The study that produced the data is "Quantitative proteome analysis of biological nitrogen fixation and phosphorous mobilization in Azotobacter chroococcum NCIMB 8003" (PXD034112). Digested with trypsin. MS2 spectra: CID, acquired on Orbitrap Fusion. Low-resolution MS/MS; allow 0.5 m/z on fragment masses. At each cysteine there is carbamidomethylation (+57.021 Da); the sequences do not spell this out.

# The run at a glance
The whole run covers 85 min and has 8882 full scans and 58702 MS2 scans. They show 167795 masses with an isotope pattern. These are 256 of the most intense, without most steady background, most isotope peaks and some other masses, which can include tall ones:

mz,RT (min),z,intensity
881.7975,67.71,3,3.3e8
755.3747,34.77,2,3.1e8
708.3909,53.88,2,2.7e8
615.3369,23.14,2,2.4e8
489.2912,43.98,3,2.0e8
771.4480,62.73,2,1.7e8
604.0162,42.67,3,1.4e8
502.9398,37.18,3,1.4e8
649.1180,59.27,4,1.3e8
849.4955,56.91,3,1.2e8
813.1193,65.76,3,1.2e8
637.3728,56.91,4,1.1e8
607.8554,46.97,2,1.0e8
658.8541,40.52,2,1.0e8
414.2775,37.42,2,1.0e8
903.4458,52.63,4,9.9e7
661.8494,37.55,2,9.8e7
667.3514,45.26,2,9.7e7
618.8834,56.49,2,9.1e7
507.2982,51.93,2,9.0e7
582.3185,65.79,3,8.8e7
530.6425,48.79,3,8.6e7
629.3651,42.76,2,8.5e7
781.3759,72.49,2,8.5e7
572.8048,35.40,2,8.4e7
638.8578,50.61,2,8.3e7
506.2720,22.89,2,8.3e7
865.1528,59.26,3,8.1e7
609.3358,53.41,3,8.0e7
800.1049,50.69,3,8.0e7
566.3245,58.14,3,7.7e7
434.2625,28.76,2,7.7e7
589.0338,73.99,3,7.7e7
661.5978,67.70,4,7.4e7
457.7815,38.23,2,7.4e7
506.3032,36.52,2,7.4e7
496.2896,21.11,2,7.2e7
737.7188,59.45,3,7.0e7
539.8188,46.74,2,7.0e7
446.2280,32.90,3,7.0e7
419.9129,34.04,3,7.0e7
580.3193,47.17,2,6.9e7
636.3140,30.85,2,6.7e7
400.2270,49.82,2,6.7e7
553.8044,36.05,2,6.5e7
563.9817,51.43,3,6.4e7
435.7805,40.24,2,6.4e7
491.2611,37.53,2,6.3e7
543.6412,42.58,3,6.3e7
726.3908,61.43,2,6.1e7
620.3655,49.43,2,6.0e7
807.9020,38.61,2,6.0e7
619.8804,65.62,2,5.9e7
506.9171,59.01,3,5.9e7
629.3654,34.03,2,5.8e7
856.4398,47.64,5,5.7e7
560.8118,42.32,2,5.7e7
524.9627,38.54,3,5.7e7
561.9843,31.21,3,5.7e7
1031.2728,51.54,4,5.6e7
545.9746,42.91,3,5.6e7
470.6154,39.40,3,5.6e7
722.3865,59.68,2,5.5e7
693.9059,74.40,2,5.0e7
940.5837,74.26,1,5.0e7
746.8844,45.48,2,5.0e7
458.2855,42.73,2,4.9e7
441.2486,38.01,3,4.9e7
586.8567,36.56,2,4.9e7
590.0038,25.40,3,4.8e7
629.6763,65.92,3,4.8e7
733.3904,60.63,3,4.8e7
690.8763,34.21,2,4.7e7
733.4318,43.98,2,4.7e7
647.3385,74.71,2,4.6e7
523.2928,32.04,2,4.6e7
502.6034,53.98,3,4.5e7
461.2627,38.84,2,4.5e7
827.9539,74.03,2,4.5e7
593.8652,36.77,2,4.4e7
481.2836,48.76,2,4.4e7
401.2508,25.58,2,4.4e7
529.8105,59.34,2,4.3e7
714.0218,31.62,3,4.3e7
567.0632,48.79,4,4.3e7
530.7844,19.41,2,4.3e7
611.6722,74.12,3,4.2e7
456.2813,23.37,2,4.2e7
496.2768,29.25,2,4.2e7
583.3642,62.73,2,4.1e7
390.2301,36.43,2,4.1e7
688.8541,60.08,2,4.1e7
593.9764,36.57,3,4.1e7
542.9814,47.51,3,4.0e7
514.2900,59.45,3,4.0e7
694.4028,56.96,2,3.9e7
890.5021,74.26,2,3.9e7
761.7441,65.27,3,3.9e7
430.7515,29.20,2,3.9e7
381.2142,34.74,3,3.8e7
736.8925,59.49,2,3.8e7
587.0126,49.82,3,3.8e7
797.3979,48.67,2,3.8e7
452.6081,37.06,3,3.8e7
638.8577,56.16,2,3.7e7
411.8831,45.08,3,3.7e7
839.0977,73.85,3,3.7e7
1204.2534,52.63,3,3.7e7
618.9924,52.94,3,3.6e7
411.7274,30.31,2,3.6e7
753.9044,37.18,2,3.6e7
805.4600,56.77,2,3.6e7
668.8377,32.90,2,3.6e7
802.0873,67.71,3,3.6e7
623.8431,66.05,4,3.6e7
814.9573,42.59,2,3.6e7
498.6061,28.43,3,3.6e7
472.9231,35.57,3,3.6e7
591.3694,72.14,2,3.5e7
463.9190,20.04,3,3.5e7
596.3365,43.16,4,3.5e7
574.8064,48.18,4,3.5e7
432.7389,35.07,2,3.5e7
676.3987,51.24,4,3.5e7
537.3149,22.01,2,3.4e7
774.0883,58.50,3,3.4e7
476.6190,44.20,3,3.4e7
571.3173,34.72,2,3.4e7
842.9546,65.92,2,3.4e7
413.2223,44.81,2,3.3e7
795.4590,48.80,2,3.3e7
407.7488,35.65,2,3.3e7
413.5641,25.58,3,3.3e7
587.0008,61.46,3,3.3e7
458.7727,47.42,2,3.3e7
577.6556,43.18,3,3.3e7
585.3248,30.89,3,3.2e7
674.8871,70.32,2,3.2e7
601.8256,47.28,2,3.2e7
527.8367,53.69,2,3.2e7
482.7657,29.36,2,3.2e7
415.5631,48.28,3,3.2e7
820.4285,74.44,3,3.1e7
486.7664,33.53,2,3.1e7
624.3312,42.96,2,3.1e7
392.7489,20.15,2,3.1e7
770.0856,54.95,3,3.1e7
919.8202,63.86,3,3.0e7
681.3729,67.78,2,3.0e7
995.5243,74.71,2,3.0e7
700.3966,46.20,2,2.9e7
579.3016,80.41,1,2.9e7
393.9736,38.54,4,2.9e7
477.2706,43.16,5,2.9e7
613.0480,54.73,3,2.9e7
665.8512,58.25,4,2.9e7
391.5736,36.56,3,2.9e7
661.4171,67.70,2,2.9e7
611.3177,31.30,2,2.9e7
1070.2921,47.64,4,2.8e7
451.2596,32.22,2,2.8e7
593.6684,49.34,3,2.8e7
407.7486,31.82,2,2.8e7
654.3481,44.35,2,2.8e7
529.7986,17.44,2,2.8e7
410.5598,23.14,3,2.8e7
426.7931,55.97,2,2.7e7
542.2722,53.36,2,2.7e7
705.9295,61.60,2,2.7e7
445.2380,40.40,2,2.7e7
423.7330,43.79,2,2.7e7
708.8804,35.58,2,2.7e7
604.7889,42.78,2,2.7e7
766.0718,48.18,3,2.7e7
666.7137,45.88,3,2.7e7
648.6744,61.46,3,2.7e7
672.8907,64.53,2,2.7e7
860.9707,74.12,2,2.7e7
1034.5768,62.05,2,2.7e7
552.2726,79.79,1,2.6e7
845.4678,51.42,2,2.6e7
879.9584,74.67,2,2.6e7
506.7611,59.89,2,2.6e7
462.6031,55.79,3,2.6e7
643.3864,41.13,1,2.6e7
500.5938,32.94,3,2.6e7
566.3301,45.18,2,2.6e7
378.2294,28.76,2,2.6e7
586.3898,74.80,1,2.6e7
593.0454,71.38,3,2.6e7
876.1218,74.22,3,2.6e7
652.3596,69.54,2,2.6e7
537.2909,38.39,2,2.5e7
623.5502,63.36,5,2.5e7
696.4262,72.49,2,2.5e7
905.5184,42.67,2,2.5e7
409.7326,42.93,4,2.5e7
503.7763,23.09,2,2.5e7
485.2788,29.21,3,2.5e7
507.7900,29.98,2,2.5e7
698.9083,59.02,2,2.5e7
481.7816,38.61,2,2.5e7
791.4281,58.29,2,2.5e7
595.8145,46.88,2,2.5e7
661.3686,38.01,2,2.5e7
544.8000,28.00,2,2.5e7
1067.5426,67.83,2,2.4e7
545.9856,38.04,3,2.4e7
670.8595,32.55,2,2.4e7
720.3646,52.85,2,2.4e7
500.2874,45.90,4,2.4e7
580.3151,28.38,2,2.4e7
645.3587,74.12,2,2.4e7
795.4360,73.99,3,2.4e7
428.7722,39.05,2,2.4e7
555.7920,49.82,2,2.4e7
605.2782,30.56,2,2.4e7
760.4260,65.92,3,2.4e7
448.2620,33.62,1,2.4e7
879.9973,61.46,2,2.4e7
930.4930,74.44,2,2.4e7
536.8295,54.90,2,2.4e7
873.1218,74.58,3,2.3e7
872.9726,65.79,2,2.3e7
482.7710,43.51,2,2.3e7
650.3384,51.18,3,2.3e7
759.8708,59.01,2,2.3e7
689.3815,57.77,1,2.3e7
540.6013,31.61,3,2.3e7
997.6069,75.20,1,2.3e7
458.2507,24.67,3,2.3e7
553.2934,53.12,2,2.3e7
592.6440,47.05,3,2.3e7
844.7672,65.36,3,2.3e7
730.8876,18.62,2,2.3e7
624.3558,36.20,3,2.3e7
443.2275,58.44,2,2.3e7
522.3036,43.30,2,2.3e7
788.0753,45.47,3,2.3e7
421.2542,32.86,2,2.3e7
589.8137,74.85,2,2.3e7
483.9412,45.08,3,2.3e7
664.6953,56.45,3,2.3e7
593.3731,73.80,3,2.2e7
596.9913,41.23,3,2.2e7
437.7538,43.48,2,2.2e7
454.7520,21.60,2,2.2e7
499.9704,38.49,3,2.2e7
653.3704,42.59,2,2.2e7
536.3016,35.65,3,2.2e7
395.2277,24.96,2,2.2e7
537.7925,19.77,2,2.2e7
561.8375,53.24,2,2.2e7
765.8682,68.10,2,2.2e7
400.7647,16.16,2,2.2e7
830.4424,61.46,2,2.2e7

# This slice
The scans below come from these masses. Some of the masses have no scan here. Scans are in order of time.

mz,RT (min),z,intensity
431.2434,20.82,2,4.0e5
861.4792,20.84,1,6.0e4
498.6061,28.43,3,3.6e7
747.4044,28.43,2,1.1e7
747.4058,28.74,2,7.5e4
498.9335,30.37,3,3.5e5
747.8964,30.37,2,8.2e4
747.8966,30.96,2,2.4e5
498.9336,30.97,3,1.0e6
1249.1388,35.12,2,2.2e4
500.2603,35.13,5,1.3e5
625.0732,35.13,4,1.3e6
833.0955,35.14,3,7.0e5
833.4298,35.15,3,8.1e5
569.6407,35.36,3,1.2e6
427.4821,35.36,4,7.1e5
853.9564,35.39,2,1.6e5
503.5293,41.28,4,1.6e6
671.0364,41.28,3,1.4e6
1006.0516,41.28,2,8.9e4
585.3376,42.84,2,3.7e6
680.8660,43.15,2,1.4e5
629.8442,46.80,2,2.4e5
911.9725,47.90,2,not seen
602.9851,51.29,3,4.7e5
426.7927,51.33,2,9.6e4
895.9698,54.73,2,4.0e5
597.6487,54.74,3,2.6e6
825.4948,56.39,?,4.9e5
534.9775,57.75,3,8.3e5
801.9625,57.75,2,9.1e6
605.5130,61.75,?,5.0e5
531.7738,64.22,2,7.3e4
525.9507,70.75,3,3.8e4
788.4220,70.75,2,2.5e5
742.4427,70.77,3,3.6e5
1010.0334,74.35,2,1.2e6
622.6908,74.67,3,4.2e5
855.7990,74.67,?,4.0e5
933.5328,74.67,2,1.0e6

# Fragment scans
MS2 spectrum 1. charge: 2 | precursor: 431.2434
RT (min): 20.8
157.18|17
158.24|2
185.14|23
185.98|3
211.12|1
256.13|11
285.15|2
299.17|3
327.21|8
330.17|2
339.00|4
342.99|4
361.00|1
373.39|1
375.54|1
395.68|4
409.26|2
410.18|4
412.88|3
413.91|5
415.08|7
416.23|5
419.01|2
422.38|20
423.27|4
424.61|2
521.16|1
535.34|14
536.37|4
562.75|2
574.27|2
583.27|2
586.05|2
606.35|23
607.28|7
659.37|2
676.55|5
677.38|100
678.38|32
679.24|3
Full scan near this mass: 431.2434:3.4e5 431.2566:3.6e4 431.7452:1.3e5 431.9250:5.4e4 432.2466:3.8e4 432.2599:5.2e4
Explained peaks: y5 535.34, y6 606.35, y7 677.38, y8^2 395.68, b2 185.14, b3 256.13, b4 327.21, y7-18 659.37, b5-18 410.18, a2 157.18, precursor-18^2 422.38, y5+i 536.37, y6+i 607.28, y7+i 678.38
ID: ALAATSAEK - confident, 99%

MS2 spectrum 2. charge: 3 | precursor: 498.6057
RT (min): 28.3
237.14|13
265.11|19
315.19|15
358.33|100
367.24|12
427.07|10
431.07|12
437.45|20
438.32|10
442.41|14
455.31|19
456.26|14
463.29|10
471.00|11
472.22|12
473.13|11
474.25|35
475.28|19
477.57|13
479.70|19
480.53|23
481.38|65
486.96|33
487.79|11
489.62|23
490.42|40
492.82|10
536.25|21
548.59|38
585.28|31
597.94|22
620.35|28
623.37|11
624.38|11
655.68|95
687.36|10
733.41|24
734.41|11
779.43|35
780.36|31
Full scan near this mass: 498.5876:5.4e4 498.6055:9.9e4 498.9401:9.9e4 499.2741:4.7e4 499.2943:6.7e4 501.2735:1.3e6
Explained peaks: y5 474.25, y7^2 358.33, y10^2 479.70, y11^2 548.59, y12^2 597.94, y13^2 655.68, b5 536.25, b8 779.43, precursor-18^3 492.82
ID: ALDVHAGDLKGNGAR - confident, 99%

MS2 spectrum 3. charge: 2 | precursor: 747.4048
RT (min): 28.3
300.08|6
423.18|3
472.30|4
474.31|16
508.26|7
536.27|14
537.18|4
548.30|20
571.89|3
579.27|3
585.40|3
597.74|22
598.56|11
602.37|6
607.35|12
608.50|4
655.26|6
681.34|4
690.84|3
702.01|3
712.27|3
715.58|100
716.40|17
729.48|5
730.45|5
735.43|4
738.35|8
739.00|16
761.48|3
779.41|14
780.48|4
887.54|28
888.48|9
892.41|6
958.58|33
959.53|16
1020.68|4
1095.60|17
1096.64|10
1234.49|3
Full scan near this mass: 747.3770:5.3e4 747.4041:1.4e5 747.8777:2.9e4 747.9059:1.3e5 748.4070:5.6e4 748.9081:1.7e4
Same neutral mass as scan 2, at another charge and at about the same time. Recurring here: that scan's b5, b8, y5, y11^2 and y12^2.
Explained peaks: y5 474.31, y6 602.37, y7 715.58, y9 887.54, y10 958.58, y11 1095.60, y11^2 548.30, y12^2 597.74, b3 300.08, b5 536.27, b6 607.35, b8 779.41, b9 892.41, b10 1020.68, y6-17 585.40, b8-18 761.48, a5 508.26, a6 579.27, precursor-18^2 738.35, b5+i 537.18, b6+i 608.50, y7+i 716.40, b8+i 780.48, y9+i 888.48, y10+i 959.53, y11+i 1096.64
ID: ALDVHAGDLKGNGAR - confident, 99%

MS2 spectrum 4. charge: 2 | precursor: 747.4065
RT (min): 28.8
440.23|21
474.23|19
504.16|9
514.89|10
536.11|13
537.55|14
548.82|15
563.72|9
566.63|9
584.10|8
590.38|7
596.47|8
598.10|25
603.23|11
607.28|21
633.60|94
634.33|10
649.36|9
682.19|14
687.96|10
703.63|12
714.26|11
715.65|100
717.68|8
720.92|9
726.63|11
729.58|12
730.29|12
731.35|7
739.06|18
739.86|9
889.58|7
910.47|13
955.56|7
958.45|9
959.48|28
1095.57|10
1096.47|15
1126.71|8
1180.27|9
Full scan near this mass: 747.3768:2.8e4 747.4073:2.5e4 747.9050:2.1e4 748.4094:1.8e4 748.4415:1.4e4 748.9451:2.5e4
Same precursor as scan 3. The peaks in common include that scan's b6, y5, y7, y10, y11 and y12^2.
Explained peaks: y5 474.23, y7 715.65, y10 958.45, y11 1095.57, y12^2 598.10, b6 607.28, b12^2 596.47
ID: ALDVHAGDLKGNGAR - confident, 98%

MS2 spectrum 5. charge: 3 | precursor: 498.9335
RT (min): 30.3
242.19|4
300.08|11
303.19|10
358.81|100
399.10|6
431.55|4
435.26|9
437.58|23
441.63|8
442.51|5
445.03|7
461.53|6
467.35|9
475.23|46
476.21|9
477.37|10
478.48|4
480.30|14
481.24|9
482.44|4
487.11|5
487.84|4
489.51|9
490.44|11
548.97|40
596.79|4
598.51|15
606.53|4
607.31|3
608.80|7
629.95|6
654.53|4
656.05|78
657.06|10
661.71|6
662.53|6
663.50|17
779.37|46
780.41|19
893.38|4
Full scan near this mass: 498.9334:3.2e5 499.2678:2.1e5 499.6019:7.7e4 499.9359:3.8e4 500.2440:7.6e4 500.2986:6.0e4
Relative to scan 2, this peptide measures about 0.98 Da heavier. Recurring here: scan 2's b8, y7^2, y11^2 and y13^2.
Explained peaks: y3 303.19, y5 475.23, y7^2 358.81, y9^2 445.03, y10^2 480.30, y11^2 548.97, y12^2 598.51, y13^2 656.05, b3 300.08, b8 779.37, b12^2 596.79, y13^3 or b9-18^2 437.58, y5+i 476.21, b8+i 780.41
ID: ALDVHAGDLKGN[Deamidated]GAR - fairly confident, 95%

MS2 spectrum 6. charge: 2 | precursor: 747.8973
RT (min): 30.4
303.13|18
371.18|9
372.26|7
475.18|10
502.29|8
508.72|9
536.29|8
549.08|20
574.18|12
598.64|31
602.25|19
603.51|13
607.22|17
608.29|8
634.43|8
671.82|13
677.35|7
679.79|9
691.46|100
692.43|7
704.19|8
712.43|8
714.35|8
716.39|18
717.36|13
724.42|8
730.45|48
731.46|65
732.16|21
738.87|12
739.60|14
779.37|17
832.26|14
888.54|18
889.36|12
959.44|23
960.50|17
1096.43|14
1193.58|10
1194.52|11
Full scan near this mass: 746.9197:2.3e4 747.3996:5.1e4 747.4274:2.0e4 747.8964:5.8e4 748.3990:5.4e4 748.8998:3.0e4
Same neutral mass as scan 5, in a different charge state and at about the same time. The peaks in common include scan 5's b8, y3, y5 and y12^2.
Explained peaks: y3 303.13, y5 475.18, y7 716.39, y9 888.54, y10 959.44, y11 1096.43, y12^2 598.64, y14^2 712.43, b5 536.29, b6 607.22, b8 779.37, a4 371.18, precursor-18^2 738.87, b6+i 608.29, y9+i 889.36, y10+i 960.50
ID: ALDVHAGDLKGN[Deamidated]GAR - confident, 98%

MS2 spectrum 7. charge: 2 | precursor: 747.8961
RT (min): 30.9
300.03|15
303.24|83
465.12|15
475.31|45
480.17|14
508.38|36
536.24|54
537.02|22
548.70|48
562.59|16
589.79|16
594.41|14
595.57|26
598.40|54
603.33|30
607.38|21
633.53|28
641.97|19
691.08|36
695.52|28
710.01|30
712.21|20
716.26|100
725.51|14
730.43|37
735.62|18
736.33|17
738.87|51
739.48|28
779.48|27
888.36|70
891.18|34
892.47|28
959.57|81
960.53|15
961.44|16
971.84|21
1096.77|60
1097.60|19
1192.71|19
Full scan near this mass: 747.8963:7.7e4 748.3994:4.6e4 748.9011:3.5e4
Same neutral mass as scan 5, in a different charge state. Shared peaks include that scan's b8, y3, y5, y11^2 and y12^2.
Explained peaks: y3 303.24, y5 475.31, y6 603.33, y7 716.26, y9 888.36, y10 959.57, y11 1096.77, y11^2 548.70, y12^2 598.40, b5 536.24, b6 607.38, b8 779.48, b9 892.47, b12 1192.71, a5 508.38, precursor-18^2 738.87, y10+i 960.53, y11+i 1097.60
ID: ALDVHAGDLKGN[Deamidated]GAR - confident, 99%

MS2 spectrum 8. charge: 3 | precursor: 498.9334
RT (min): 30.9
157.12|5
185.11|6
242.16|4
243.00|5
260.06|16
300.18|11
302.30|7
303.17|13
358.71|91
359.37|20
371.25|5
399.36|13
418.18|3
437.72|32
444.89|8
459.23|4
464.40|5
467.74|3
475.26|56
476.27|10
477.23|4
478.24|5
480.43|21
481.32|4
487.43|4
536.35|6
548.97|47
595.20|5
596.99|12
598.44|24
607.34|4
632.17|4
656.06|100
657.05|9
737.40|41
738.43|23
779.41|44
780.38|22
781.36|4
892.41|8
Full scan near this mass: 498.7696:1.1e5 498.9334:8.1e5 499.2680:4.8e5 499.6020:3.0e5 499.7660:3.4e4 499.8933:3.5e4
Same precursor as scan 5. The peaks in common include scan 5's y3, y5, y7^2, y9^2, y10^2, y11^2, y12^2 and y13^2.
Explained peaks: y3 303.17, y4 418.18, y5 475.26, y6^2 302.30, y7^2 358.71, y9^2 444.89, y10^2 480.43, y11^2 548.97, y12^2 598.44, y13^2 656.06, b2 185.11, b3 300.18, b5 536.35, b6 607.34, b8 779.41, b9 892.41, b12^2 596.99, a4 371.25, b4 or y12^3 399.36, y13^3 or b9-18^2 437.72, y5+i 476.27, b8+i 780.38
ID: ALDVHAGDLKGN[Deamidated]GAR - confident, 99%

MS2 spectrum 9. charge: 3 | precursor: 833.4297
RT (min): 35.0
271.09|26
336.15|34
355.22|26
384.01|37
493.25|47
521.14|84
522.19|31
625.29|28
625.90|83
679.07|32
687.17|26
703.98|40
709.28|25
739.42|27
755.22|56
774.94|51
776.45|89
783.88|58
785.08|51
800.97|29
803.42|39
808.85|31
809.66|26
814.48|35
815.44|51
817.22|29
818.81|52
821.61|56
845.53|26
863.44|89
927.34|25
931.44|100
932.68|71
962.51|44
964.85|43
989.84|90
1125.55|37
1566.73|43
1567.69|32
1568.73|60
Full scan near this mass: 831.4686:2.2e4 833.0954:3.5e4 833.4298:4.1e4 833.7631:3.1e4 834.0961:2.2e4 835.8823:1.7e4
Explained peaks: y7 863.44, y8 962.51, y9 1125.55, y13 1566.73, y13^2 783.88, b2 271.09, b7 803.42, b8 931.44, b12^2 687.17, y7-18 845.53, y13+i 1567.69
ID: NRLHPGQKPEQSYVEQCLTGR isolated at M+1 - fairly confident, 90%

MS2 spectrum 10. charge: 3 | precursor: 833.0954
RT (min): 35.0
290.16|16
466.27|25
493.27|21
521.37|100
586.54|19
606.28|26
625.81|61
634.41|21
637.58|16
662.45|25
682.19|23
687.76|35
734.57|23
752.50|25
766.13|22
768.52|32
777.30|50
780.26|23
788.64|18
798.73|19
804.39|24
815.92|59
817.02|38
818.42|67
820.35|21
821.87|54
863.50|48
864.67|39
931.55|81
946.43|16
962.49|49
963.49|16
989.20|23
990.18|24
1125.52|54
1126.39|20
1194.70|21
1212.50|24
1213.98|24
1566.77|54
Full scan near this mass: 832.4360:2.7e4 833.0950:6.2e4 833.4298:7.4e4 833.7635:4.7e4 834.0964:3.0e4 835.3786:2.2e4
Explained peaks: y5 606.28, y7 863.50, y8 962.49, y9 1125.52, y10 1212.50, y13 1566.77, y17^2 989.20, b4 521.37, b8 931.55, b8^2 466.27, b13^2 768.52, b14^2 818.42, b16^2 946.43, b11-18^2 634.41, a4 493.27, y8+i 963.49, y9+i 1126.39
ID: NRLHPGQKPEQSYVEQCLTGR - fairly confident, 90%

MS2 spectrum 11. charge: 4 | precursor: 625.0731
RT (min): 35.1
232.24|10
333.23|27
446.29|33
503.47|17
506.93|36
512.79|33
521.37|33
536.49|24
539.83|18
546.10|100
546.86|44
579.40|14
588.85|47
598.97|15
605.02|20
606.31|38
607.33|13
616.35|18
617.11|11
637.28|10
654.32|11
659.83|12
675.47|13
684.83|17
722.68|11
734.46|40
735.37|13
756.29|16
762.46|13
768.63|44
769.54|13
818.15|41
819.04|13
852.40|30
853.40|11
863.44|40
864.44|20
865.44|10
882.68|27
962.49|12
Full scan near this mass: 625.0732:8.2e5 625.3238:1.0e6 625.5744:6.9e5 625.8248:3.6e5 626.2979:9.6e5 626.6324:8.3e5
The same neutral mass as scan 10, at another charge and at about the same time. Recurring here: scan 10's b4, b13^2, b14^2, y5, y7 and y8.
Explained peaks: y2 232.24, y3 333.23, y4 446.29, y5 606.31, y6 734.46, y7 863.44, y8 962.49, y17^3 659.83, b4 521.37, b6 675.47, b10^2 579.40, b13^2 768.63, b13^3 512.79, b14^2 818.15, b15^2 882.68, b15^3 588.85, b17^3 684.83, b18^3 722.68, b19^3 756.29, y5+i 607.33, y7+i 864.44
ID: NRLHPGQKPEQSYVEQCLTGR - confident, 99%

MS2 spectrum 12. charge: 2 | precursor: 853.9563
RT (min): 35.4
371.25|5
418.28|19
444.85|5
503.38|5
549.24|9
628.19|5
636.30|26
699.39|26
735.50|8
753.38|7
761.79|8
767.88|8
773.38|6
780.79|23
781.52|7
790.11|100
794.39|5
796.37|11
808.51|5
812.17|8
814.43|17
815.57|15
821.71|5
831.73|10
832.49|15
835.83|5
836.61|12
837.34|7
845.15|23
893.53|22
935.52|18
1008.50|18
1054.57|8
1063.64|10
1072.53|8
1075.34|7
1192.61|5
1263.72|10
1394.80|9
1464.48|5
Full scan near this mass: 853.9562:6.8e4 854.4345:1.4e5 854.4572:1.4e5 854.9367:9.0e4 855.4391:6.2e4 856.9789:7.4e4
Explained peaks: y4 503.38, y7 893.53, y8 1008.50, b3 371.25, b7 699.39, b8 814.43, b10 1075.34, y14-18^2 794.39, b8-18 796.37, precursor-18^2 845.15
ID: TLRAAADDNFESLRK - fairly confident, 90%

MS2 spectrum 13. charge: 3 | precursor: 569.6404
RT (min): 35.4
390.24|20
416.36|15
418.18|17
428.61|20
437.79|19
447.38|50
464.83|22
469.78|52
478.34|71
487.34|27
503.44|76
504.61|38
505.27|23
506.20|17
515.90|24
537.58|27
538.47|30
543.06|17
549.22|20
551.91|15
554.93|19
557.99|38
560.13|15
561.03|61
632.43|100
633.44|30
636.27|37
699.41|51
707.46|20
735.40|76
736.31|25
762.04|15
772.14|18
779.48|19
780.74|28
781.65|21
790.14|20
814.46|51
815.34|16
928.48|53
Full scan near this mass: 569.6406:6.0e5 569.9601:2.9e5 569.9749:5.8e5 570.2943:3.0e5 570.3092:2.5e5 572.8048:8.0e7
The same neutral mass as scan 12, at another charge and at about the same time. The peaks in common include that scan's b7, b8 and y4.
Explained peaks: y3 416.36, y4 503.44, y5 632.43, y6 779.48, y6^2 390.24, y7^2 447.38, b7 699.41, b8 814.46, b9 928.48, b9^2 464.83, b10^2 538.47, b14-18^2 772.14, b8+i 815.34
ID: TLRAAADDNFESLRK - confident, 99%

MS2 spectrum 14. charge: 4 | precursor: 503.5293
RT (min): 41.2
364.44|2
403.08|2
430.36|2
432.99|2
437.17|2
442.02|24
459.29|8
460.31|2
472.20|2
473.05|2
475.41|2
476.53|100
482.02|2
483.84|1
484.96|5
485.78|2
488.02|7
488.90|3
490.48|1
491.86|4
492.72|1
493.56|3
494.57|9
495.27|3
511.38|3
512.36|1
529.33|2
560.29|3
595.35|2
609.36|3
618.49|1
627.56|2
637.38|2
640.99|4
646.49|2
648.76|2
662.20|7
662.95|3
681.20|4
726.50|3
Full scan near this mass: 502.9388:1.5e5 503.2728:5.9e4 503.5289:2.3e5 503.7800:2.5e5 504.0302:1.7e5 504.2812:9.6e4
Explained peaks: y4 459.29, y5 560.29, y9^2 495.27, b11^2 646.49, b12^2 726.50, y4+i 460.31
ID: LYKENFKVIVGCTPQSK - fairly confident, 90%

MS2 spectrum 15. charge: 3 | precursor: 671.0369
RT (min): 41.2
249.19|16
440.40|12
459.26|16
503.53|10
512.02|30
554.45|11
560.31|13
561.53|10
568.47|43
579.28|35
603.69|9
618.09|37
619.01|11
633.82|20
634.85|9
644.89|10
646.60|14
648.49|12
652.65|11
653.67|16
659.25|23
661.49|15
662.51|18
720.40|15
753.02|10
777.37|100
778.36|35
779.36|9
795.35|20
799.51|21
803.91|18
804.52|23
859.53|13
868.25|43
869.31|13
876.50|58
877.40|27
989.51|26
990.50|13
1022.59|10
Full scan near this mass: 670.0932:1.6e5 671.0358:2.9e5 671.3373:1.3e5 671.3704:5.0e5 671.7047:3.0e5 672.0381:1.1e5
Same neutral mass as scan 14, in a different charge state and at about the same time. The peaks in common include that scan's b11^2, y4 and y5.
Explained peaks: y4 459.26, y5 560.31, y6 720.40, y7 777.37, y8 876.50, y9 989.51, y14^2 803.91, y15^2 868.25, y15^3 579.28, b5 648.49, b6 795.35, b8 1022.59, b8^2 512.02, b9^2 568.47, b10^2 618.09, b11^2 646.60, a2 249.19, y7+i 778.36, y8+i 877.40, y9+i 990.50
ID: LYKENFKVIVGCTPQSK - confident, 99%

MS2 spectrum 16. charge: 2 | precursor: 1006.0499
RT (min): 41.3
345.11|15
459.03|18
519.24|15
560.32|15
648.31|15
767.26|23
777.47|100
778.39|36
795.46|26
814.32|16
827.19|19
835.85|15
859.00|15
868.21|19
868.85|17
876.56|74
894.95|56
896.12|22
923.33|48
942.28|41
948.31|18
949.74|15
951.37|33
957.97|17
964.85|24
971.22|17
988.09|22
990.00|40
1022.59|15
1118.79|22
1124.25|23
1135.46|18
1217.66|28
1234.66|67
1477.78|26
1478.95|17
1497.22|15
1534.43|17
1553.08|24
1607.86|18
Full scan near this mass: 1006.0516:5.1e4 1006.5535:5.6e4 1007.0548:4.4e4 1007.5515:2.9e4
The same neutral mass as scan 15, at another charge and at about the same time. The peaks in common include scan 15's b5, b6, b8, y4, y5, y7, y8 and y15^2.
Explained peaks: y4 459.03, y5 560.32, y7 777.47, y8 876.56, y13 1477.78, y15^2 868.21, y16^2 949.74, b5 648.31, b6 795.46, b7 923.33, b8 1022.59, b9 1135.46, b10 1234.66, b13 1553.08, y3-17 345.11, y15-18^2 859.00, b9-17 1118.79, b10-17 1217.66, y7+i 778.39, y13+i 1478.95
ID: LYKENFKVIVGCTPQSK - confident, 99%

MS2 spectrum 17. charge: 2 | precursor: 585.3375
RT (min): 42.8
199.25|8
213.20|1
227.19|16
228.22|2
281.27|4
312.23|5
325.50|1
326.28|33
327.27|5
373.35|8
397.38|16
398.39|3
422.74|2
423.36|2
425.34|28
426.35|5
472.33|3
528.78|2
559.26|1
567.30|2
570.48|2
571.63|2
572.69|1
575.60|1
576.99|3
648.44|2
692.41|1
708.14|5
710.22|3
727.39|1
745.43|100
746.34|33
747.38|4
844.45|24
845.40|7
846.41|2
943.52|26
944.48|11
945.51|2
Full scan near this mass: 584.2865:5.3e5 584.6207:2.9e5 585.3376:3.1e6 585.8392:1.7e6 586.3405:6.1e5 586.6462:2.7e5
Explained peaks: y6 745.43, y6^2 373.35, y7 844.45, y7^2 422.74, y8 943.52, y8^2 472.33, b2 227.19, b3 326.28, b4 425.34, y6-18 727.39, a2 199.25, a4 397.38, b4+i 426.35, y6+i 746.34, y7+i 845.40, y8+i 944.48
ID: ILVVPTNEER - confident, 99%

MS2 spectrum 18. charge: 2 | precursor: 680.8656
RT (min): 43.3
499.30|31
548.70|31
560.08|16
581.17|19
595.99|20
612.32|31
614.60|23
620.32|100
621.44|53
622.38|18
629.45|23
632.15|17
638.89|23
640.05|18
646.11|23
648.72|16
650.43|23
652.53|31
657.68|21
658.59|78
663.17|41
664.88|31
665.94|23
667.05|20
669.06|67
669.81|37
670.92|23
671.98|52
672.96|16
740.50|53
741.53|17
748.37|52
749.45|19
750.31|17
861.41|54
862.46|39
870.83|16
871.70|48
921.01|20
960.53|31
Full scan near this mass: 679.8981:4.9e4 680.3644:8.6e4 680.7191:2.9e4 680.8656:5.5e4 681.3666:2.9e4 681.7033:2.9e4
Explained peaks: y6 620.32, y7 748.37, y8 861.41, y9 960.53, y11^2 560.08, b6 499.30, b7 612.32, b8 740.50, y6+i 621.44, b8+i 741.53, y7+i 749.45
ID: AGISAVIQPGGSM[Oxidation]R isolated at M+1 - leaning, 75%

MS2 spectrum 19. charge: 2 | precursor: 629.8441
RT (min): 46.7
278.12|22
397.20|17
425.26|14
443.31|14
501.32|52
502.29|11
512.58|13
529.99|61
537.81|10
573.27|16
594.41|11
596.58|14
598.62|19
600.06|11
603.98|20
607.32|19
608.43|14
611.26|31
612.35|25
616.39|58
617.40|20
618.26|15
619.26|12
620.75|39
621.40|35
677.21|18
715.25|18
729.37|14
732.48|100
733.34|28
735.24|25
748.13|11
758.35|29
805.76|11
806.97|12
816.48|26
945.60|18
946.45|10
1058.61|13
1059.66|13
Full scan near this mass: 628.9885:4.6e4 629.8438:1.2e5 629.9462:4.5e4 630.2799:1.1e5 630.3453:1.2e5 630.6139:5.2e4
Explained peaks: y4 501.32, y5 616.39, y6 729.37, y7 816.48, y8 945.60, y9 1058.61, y9^2 529.99, b4 443.31, b7 758.35, b4-18 425.26, precursor-18^2 620.75, y4+i 502.29, y5+i 617.40, y8+i 946.45
ID: TVIESLDPQTR - confident, 99%

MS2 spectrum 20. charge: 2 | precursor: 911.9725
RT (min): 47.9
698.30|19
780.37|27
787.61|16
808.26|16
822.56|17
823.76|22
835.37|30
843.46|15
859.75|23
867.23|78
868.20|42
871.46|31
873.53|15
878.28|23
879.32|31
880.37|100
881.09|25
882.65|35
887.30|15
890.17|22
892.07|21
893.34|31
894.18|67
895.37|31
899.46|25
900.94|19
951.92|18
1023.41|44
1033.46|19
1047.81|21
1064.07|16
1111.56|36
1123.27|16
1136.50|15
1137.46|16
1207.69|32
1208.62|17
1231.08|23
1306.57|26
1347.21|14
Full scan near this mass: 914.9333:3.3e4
Explained peaks: y7 780.37, y8 895.37, y9 1023.41, y10 1136.50, y11 1207.69, y12 1306.57, y8-17 878.28, y11+i 1208.62
ID: M[Oxidation]LQQVALKDFTGGNER - fairly confident, 90%

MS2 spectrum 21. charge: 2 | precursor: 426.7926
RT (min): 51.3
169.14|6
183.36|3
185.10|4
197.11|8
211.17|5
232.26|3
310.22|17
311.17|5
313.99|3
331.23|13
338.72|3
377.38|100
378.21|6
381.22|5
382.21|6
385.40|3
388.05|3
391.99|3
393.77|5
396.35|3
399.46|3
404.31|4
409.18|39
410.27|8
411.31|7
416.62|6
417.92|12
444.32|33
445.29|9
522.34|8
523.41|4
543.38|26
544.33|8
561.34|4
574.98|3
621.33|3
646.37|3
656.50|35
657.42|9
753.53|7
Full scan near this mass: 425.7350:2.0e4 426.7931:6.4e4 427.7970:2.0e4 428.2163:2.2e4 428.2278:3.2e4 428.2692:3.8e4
Explained peaks: y2 232.26, y3 331.23, y4 444.32, y5 543.38, y6 656.50, y7 753.53, y7^2 377.38, b2 197.11, b3 310.22, b4 409.18, b5 522.34, a2 169.14, precursor-18^2 417.92, b4+i 410.27, y4+i 445.29, y5+i 544.33, y6+i 657.42
ID: VPLVLVGR - confident, 99%

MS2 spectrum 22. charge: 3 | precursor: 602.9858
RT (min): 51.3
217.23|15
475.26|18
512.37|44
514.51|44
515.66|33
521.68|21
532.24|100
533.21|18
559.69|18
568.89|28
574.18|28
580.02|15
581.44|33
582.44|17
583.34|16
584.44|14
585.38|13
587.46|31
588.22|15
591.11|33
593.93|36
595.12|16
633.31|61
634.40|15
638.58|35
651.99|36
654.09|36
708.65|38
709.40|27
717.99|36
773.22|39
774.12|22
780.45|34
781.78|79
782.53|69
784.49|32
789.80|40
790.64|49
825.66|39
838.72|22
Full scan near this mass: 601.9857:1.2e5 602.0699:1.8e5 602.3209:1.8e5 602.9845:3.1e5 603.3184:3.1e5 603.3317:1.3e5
Explained peaks: y4 475.26, y5 532.24, y6 633.31, y7 780.45, y9^2 512.37, y10^2 568.89, y12^2 654.09, y13^2 717.99, y14^2 781.78, y14^3 521.68, y15^2 838.72, b7 784.49, b9^2 514.51, b11^2 638.58, a2 217.23, y15^3 or y10-18^2 559.69, y5+i 533.21, y6+i 634.40
ID: MLQQVALKDFTGGNER - confident, 99%

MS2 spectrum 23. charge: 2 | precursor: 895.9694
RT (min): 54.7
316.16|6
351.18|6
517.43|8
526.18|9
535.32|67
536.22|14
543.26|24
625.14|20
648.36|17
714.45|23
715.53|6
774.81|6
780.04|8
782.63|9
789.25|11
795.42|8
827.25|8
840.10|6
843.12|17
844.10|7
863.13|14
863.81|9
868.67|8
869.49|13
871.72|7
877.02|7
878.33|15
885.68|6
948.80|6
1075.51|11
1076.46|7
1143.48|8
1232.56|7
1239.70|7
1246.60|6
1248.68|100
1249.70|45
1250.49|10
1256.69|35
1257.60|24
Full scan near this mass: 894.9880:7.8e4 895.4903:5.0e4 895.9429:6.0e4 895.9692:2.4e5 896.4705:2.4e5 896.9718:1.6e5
Explained peaks: y3 351.18, y5 535.32, y6 648.36, y7 795.42, y11 1248.68, y11^2 625.14, y14^2 782.63, b5 543.26, b10 1143.48, b11 1256.69, b5-17 526.18, b11-17 1239.70, y5+i 536.22, y11+i 1249.70, b11+i 1257.60
ID: INAEDPKNNFLPSFGK - fairly confident, 90%

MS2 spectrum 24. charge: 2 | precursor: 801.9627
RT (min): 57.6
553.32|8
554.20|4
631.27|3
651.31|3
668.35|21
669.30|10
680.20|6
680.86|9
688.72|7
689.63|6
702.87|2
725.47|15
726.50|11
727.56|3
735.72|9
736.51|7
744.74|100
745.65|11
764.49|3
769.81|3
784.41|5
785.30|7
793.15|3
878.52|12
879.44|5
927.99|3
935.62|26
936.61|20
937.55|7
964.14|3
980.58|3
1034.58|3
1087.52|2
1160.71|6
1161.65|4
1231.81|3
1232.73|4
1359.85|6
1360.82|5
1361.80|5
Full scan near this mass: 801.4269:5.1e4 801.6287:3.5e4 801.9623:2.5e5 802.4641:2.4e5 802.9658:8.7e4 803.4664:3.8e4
Explained peaks: y7 668.35, y9 878.52, y10 1034.58, b6 725.47, b8 935.62, b11 1160.71, b12 1231.81, b13 1359.85, b14^2 744.74, y6-18 553.32, y7-17 651.31, y8-17 764.49, precursor-18^2 793.15, y7+i 669.30, y9+i 879.44, b11+i 1161.65, b13+i 1360.82
ID: VEINLRPLPGAAQQP - confident, 99%

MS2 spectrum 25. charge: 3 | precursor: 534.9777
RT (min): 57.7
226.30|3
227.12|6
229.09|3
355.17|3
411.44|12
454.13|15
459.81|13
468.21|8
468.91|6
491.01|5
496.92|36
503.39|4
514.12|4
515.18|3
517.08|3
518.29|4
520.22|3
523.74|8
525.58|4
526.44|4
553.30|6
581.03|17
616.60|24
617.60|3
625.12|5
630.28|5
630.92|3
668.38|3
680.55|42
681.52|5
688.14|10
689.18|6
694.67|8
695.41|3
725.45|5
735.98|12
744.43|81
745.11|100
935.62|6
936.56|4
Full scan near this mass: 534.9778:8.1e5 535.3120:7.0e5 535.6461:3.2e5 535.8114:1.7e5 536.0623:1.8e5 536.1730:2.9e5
Same neutral mass as scan 24, at another charge and at about the same time. Shared peaks include scan 24's b6, b8, b14^2 and y7.
Explained peaks: y5 514.12, y7 668.38, y13^2 688.14, b2 229.09, b6 725.45, b8 935.62, b8^2 468.21, b9^2 517.08, b11^2 581.03, b12^2 616.60, b13^2 680.55, b14^2 744.43, y2-17 227.12, y3-17 355.17, y6-18 553.30, b8+i 936.56
ID: VEINLRPLPGAAQQP - confident, 99%

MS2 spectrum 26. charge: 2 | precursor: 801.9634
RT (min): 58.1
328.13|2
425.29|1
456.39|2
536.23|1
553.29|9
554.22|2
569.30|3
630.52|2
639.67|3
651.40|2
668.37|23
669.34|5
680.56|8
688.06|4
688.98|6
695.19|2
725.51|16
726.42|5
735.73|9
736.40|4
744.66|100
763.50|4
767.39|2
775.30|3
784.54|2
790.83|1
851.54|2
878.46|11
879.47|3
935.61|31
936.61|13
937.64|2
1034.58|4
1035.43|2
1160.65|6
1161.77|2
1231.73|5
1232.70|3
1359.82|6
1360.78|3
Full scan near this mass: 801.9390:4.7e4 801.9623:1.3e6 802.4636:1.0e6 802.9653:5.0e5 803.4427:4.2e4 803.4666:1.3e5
The same neutral mass as scan 25, in a different charge state and at about the same time. Recurring here: scan 25's b6, b8, b13^2, b14^2, y7 and y13^2.
Explained peaks: y7 668.37, y9 878.46, y10 1034.58, y13^2 688.06, b5 569.30, b6 725.51, b8 935.61, b11 1160.65, b12 1231.73, b13 1359.82, b13^2 680.56, b14^2 744.66, y6-18 553.29, y7-17 651.40, y8-18 763.50, b14-18^2 or b14-17^2 735.73, y7+i 669.34, b6+i 726.42, y9+i 879.47, b8+i 936.61, y10+i 1035.43, b11+i 1161.77, b12+i 1232.70, b13+i 1360.78
ID: VEINLRPLPGAAQQP - confident, 99%

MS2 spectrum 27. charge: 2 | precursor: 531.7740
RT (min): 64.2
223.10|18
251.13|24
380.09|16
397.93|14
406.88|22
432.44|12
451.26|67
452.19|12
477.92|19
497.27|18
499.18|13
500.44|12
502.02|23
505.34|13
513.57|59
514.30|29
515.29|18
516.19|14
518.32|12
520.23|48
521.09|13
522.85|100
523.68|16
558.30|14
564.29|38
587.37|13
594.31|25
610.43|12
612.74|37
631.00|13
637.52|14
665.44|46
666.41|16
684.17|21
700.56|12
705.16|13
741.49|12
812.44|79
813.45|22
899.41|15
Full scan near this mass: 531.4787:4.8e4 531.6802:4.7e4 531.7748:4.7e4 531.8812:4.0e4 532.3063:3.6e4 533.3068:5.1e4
Explained peaks: y3 451.26, y4 564.29, y5 665.44, y6 812.44, y6^2 406.88, y7 899.41, b2 251.13, b4 499.18, b3-18 380.09, b5-18 594.31, a2 223.10, precursor-18^2 522.85, y3+i 452.19, y5+i 666.41, y6+i 813.45
ID: YSFTLFER - confident, 99%

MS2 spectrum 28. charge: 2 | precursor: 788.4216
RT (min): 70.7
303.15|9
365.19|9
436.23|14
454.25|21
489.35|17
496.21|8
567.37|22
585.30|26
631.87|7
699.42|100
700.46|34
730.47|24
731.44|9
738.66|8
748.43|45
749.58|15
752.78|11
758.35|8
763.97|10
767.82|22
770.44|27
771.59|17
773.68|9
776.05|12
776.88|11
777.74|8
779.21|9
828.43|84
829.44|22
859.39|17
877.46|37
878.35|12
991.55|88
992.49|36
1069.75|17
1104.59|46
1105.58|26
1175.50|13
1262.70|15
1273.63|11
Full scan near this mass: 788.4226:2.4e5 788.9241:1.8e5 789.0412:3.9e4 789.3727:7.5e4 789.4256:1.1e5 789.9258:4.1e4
Explained peaks: y2 303.15, y3 489.35, y5 699.42, y6 828.43, y7 991.55, y7^2 496.21, y8 1104.59, y10 1262.70, y10^2 631.87, b7 748.43, b8 877.46, b11 1273.63, b5-18 454.25, b6-18 567.37, b7-18 730.47, b8-18 859.39, b6 or y4-17 585.30, y5+i 700.46, b7-18+i 731.44, b7+i 749.58, y6+i 829.44, b8+i 878.35, y7+i 992.49, y8+i 1105.58
ID: EIASALYEPLWQR - confident, 99%

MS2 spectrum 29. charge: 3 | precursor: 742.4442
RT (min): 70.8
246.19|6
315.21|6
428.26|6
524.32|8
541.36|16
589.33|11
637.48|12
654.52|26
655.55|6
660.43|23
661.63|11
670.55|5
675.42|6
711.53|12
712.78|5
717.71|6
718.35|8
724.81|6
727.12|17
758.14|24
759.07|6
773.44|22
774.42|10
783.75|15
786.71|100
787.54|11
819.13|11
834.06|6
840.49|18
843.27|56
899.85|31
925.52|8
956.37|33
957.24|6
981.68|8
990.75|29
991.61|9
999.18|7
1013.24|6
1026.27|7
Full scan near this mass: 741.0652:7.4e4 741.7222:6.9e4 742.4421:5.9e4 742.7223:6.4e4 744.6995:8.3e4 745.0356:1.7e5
Explained peaks: y2 246.19, y5 589.33, y6 660.43, y7 773.44, y15^2 758.14, y16^2 786.71, y17^2 843.27, y18^2 899.85, y19^2 956.37, b3 315.21, b4 428.26, b5 541.36, b6 654.52, b7 711.53, b14^2 670.55, b15^2 727.12, b16^2 783.75, b17^2 819.13, b20^2 990.75, b21^2 1026.27, y17-18^2 834.06, b5-17 524.32, b6-17 637.48, b20-18^2 981.68, b6+i 655.55, y7+i 774.42
ID: SNILLIGPTGSGKTLLAETLAR - confident, 99%

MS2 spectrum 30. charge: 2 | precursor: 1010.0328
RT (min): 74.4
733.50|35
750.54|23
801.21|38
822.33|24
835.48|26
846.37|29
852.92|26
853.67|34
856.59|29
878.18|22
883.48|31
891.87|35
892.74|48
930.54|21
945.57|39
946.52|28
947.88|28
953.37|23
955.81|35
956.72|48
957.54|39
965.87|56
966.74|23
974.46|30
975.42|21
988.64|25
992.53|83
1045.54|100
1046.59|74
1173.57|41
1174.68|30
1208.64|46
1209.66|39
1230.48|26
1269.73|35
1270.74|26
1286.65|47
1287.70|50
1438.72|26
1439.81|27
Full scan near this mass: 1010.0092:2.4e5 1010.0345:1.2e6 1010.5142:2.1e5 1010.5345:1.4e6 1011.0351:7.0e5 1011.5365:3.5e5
Explained peaks: y7 733.50, y8 846.37, y9 945.57, y13 1269.73, b7 750.54, b12 1173.57, b13 1286.65, y9+i 946.52, b12+i 1174.68, y13+i 1270.74
ID: VTLSTTM[Oxidation]GPGLVIDQASLEA - tentative, 60%

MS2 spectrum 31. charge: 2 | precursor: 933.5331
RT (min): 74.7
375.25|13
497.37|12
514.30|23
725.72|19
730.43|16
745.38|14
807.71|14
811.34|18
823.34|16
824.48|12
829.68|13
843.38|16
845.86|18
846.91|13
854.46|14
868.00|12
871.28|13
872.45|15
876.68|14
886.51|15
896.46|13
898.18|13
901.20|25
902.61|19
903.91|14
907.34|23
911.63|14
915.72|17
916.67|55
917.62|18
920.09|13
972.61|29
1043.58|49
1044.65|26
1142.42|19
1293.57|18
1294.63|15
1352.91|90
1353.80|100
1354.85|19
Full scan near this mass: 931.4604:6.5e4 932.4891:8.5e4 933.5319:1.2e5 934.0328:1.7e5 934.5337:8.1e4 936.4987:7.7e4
Explained peaks: y3 375.25, y6 730.43, y7 843.38, y8 972.61, y9 1043.58, y10 1142.42, y12 1352.91, y15^2 854.46, b5 514.30, b8 823.34, b5-17 497.37, y9+i 1044.65
ID: SALNQPLVAEIELLEAR - confident, 99%

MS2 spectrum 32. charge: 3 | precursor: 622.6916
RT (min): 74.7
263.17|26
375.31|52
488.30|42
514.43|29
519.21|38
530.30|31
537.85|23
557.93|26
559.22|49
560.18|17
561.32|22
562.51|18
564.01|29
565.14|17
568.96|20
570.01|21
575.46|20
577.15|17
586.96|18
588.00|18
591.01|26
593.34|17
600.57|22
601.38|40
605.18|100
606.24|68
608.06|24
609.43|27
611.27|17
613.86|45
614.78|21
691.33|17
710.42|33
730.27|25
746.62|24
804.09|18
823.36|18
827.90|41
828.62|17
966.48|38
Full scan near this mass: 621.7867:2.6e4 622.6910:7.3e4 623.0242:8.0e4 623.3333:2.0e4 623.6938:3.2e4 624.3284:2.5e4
Same neutral mass as scan 31, in a different charge state and at about the same time. Shared peaks include that scan's b5, b8, y3 and y6.
Explained peaks: y3 375.31, y4 488.30, y5 601.38, y6 730.27, b5 514.43, b6 611.27, b8 823.36, b11^2 568.96, b14^2 746.62, b6-18 593.34
ID: SALNQPLVAEIELLEAR - fairly confident, 90%

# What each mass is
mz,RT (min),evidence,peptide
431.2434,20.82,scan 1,ALAATSAEK
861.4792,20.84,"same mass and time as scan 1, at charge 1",ALAATSAEK
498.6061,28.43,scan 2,ALDVHAGDLKGNGAR
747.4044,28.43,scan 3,ALDVHAGDLKGNGAR
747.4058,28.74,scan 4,ALDVHAGDLKGNGAR
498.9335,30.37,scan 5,ALDVHAGDLKGN[Deamidated]GAR
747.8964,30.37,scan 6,ALDVHAGDLKGN[Deamidated]GAR
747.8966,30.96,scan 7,ALDVHAGDLKGN[Deamidated]GAR
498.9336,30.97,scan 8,ALDVHAGDLKGN[Deamidated]GAR
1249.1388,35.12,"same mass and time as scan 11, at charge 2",NRLHPGQKPEQSYVEQCLTGR
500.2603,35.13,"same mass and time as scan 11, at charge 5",NRLHPGQKPEQSYVEQCLTGR
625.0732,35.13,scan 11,NRLHPGQKPEQSYVEQCLTGR
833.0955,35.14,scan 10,NRLHPGQKPEQSYVEQCLTGR
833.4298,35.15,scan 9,NRLHPGQKPEQSYVEQCLTGR isolated at M+1
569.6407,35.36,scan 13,TLRAAADDNFESLRK
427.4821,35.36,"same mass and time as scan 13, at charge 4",TLRAAADDNFESLRK
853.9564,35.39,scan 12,TLRAAADDNFESLRK
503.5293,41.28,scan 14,LYKENFKVIVGCTPQSK
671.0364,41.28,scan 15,LYKENFKVIVGCTPQSK
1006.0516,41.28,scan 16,LYKENFKVIVGCTPQSK
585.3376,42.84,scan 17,ILVVPTNEER
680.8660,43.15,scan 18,AGISAVIQPGGSM[Oxidation]R isolated at M+1 (uncertain)
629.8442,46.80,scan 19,TVIESLDPQTR
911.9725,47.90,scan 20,M[Oxidation]LQQVALKDFTGGNER
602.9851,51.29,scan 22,MLQQVALKDFTGGNER
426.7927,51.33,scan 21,VPLVLVGR
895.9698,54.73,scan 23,INAEDPKNNFLPSFGK
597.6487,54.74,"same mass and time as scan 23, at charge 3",INAEDPKNNFLPSFGK
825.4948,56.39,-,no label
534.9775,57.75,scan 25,VEINLRPLPGAAQQP
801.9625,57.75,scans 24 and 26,VEINLRPLPGAAQQP
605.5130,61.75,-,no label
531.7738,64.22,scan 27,YSFTLFER
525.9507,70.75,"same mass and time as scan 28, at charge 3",EIASALYEPLWQR
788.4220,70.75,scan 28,EIASALYEPLWQR
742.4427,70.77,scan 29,SNILLIGPTGSGKTLLAETLAR
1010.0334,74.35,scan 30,VTLSTTM[Oxidation]GPGLVIDQASLEA (uncertain)
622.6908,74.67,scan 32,SALNQPLVAEIELLEAR
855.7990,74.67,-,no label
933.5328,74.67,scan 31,SALNQPLVAEIELLEAR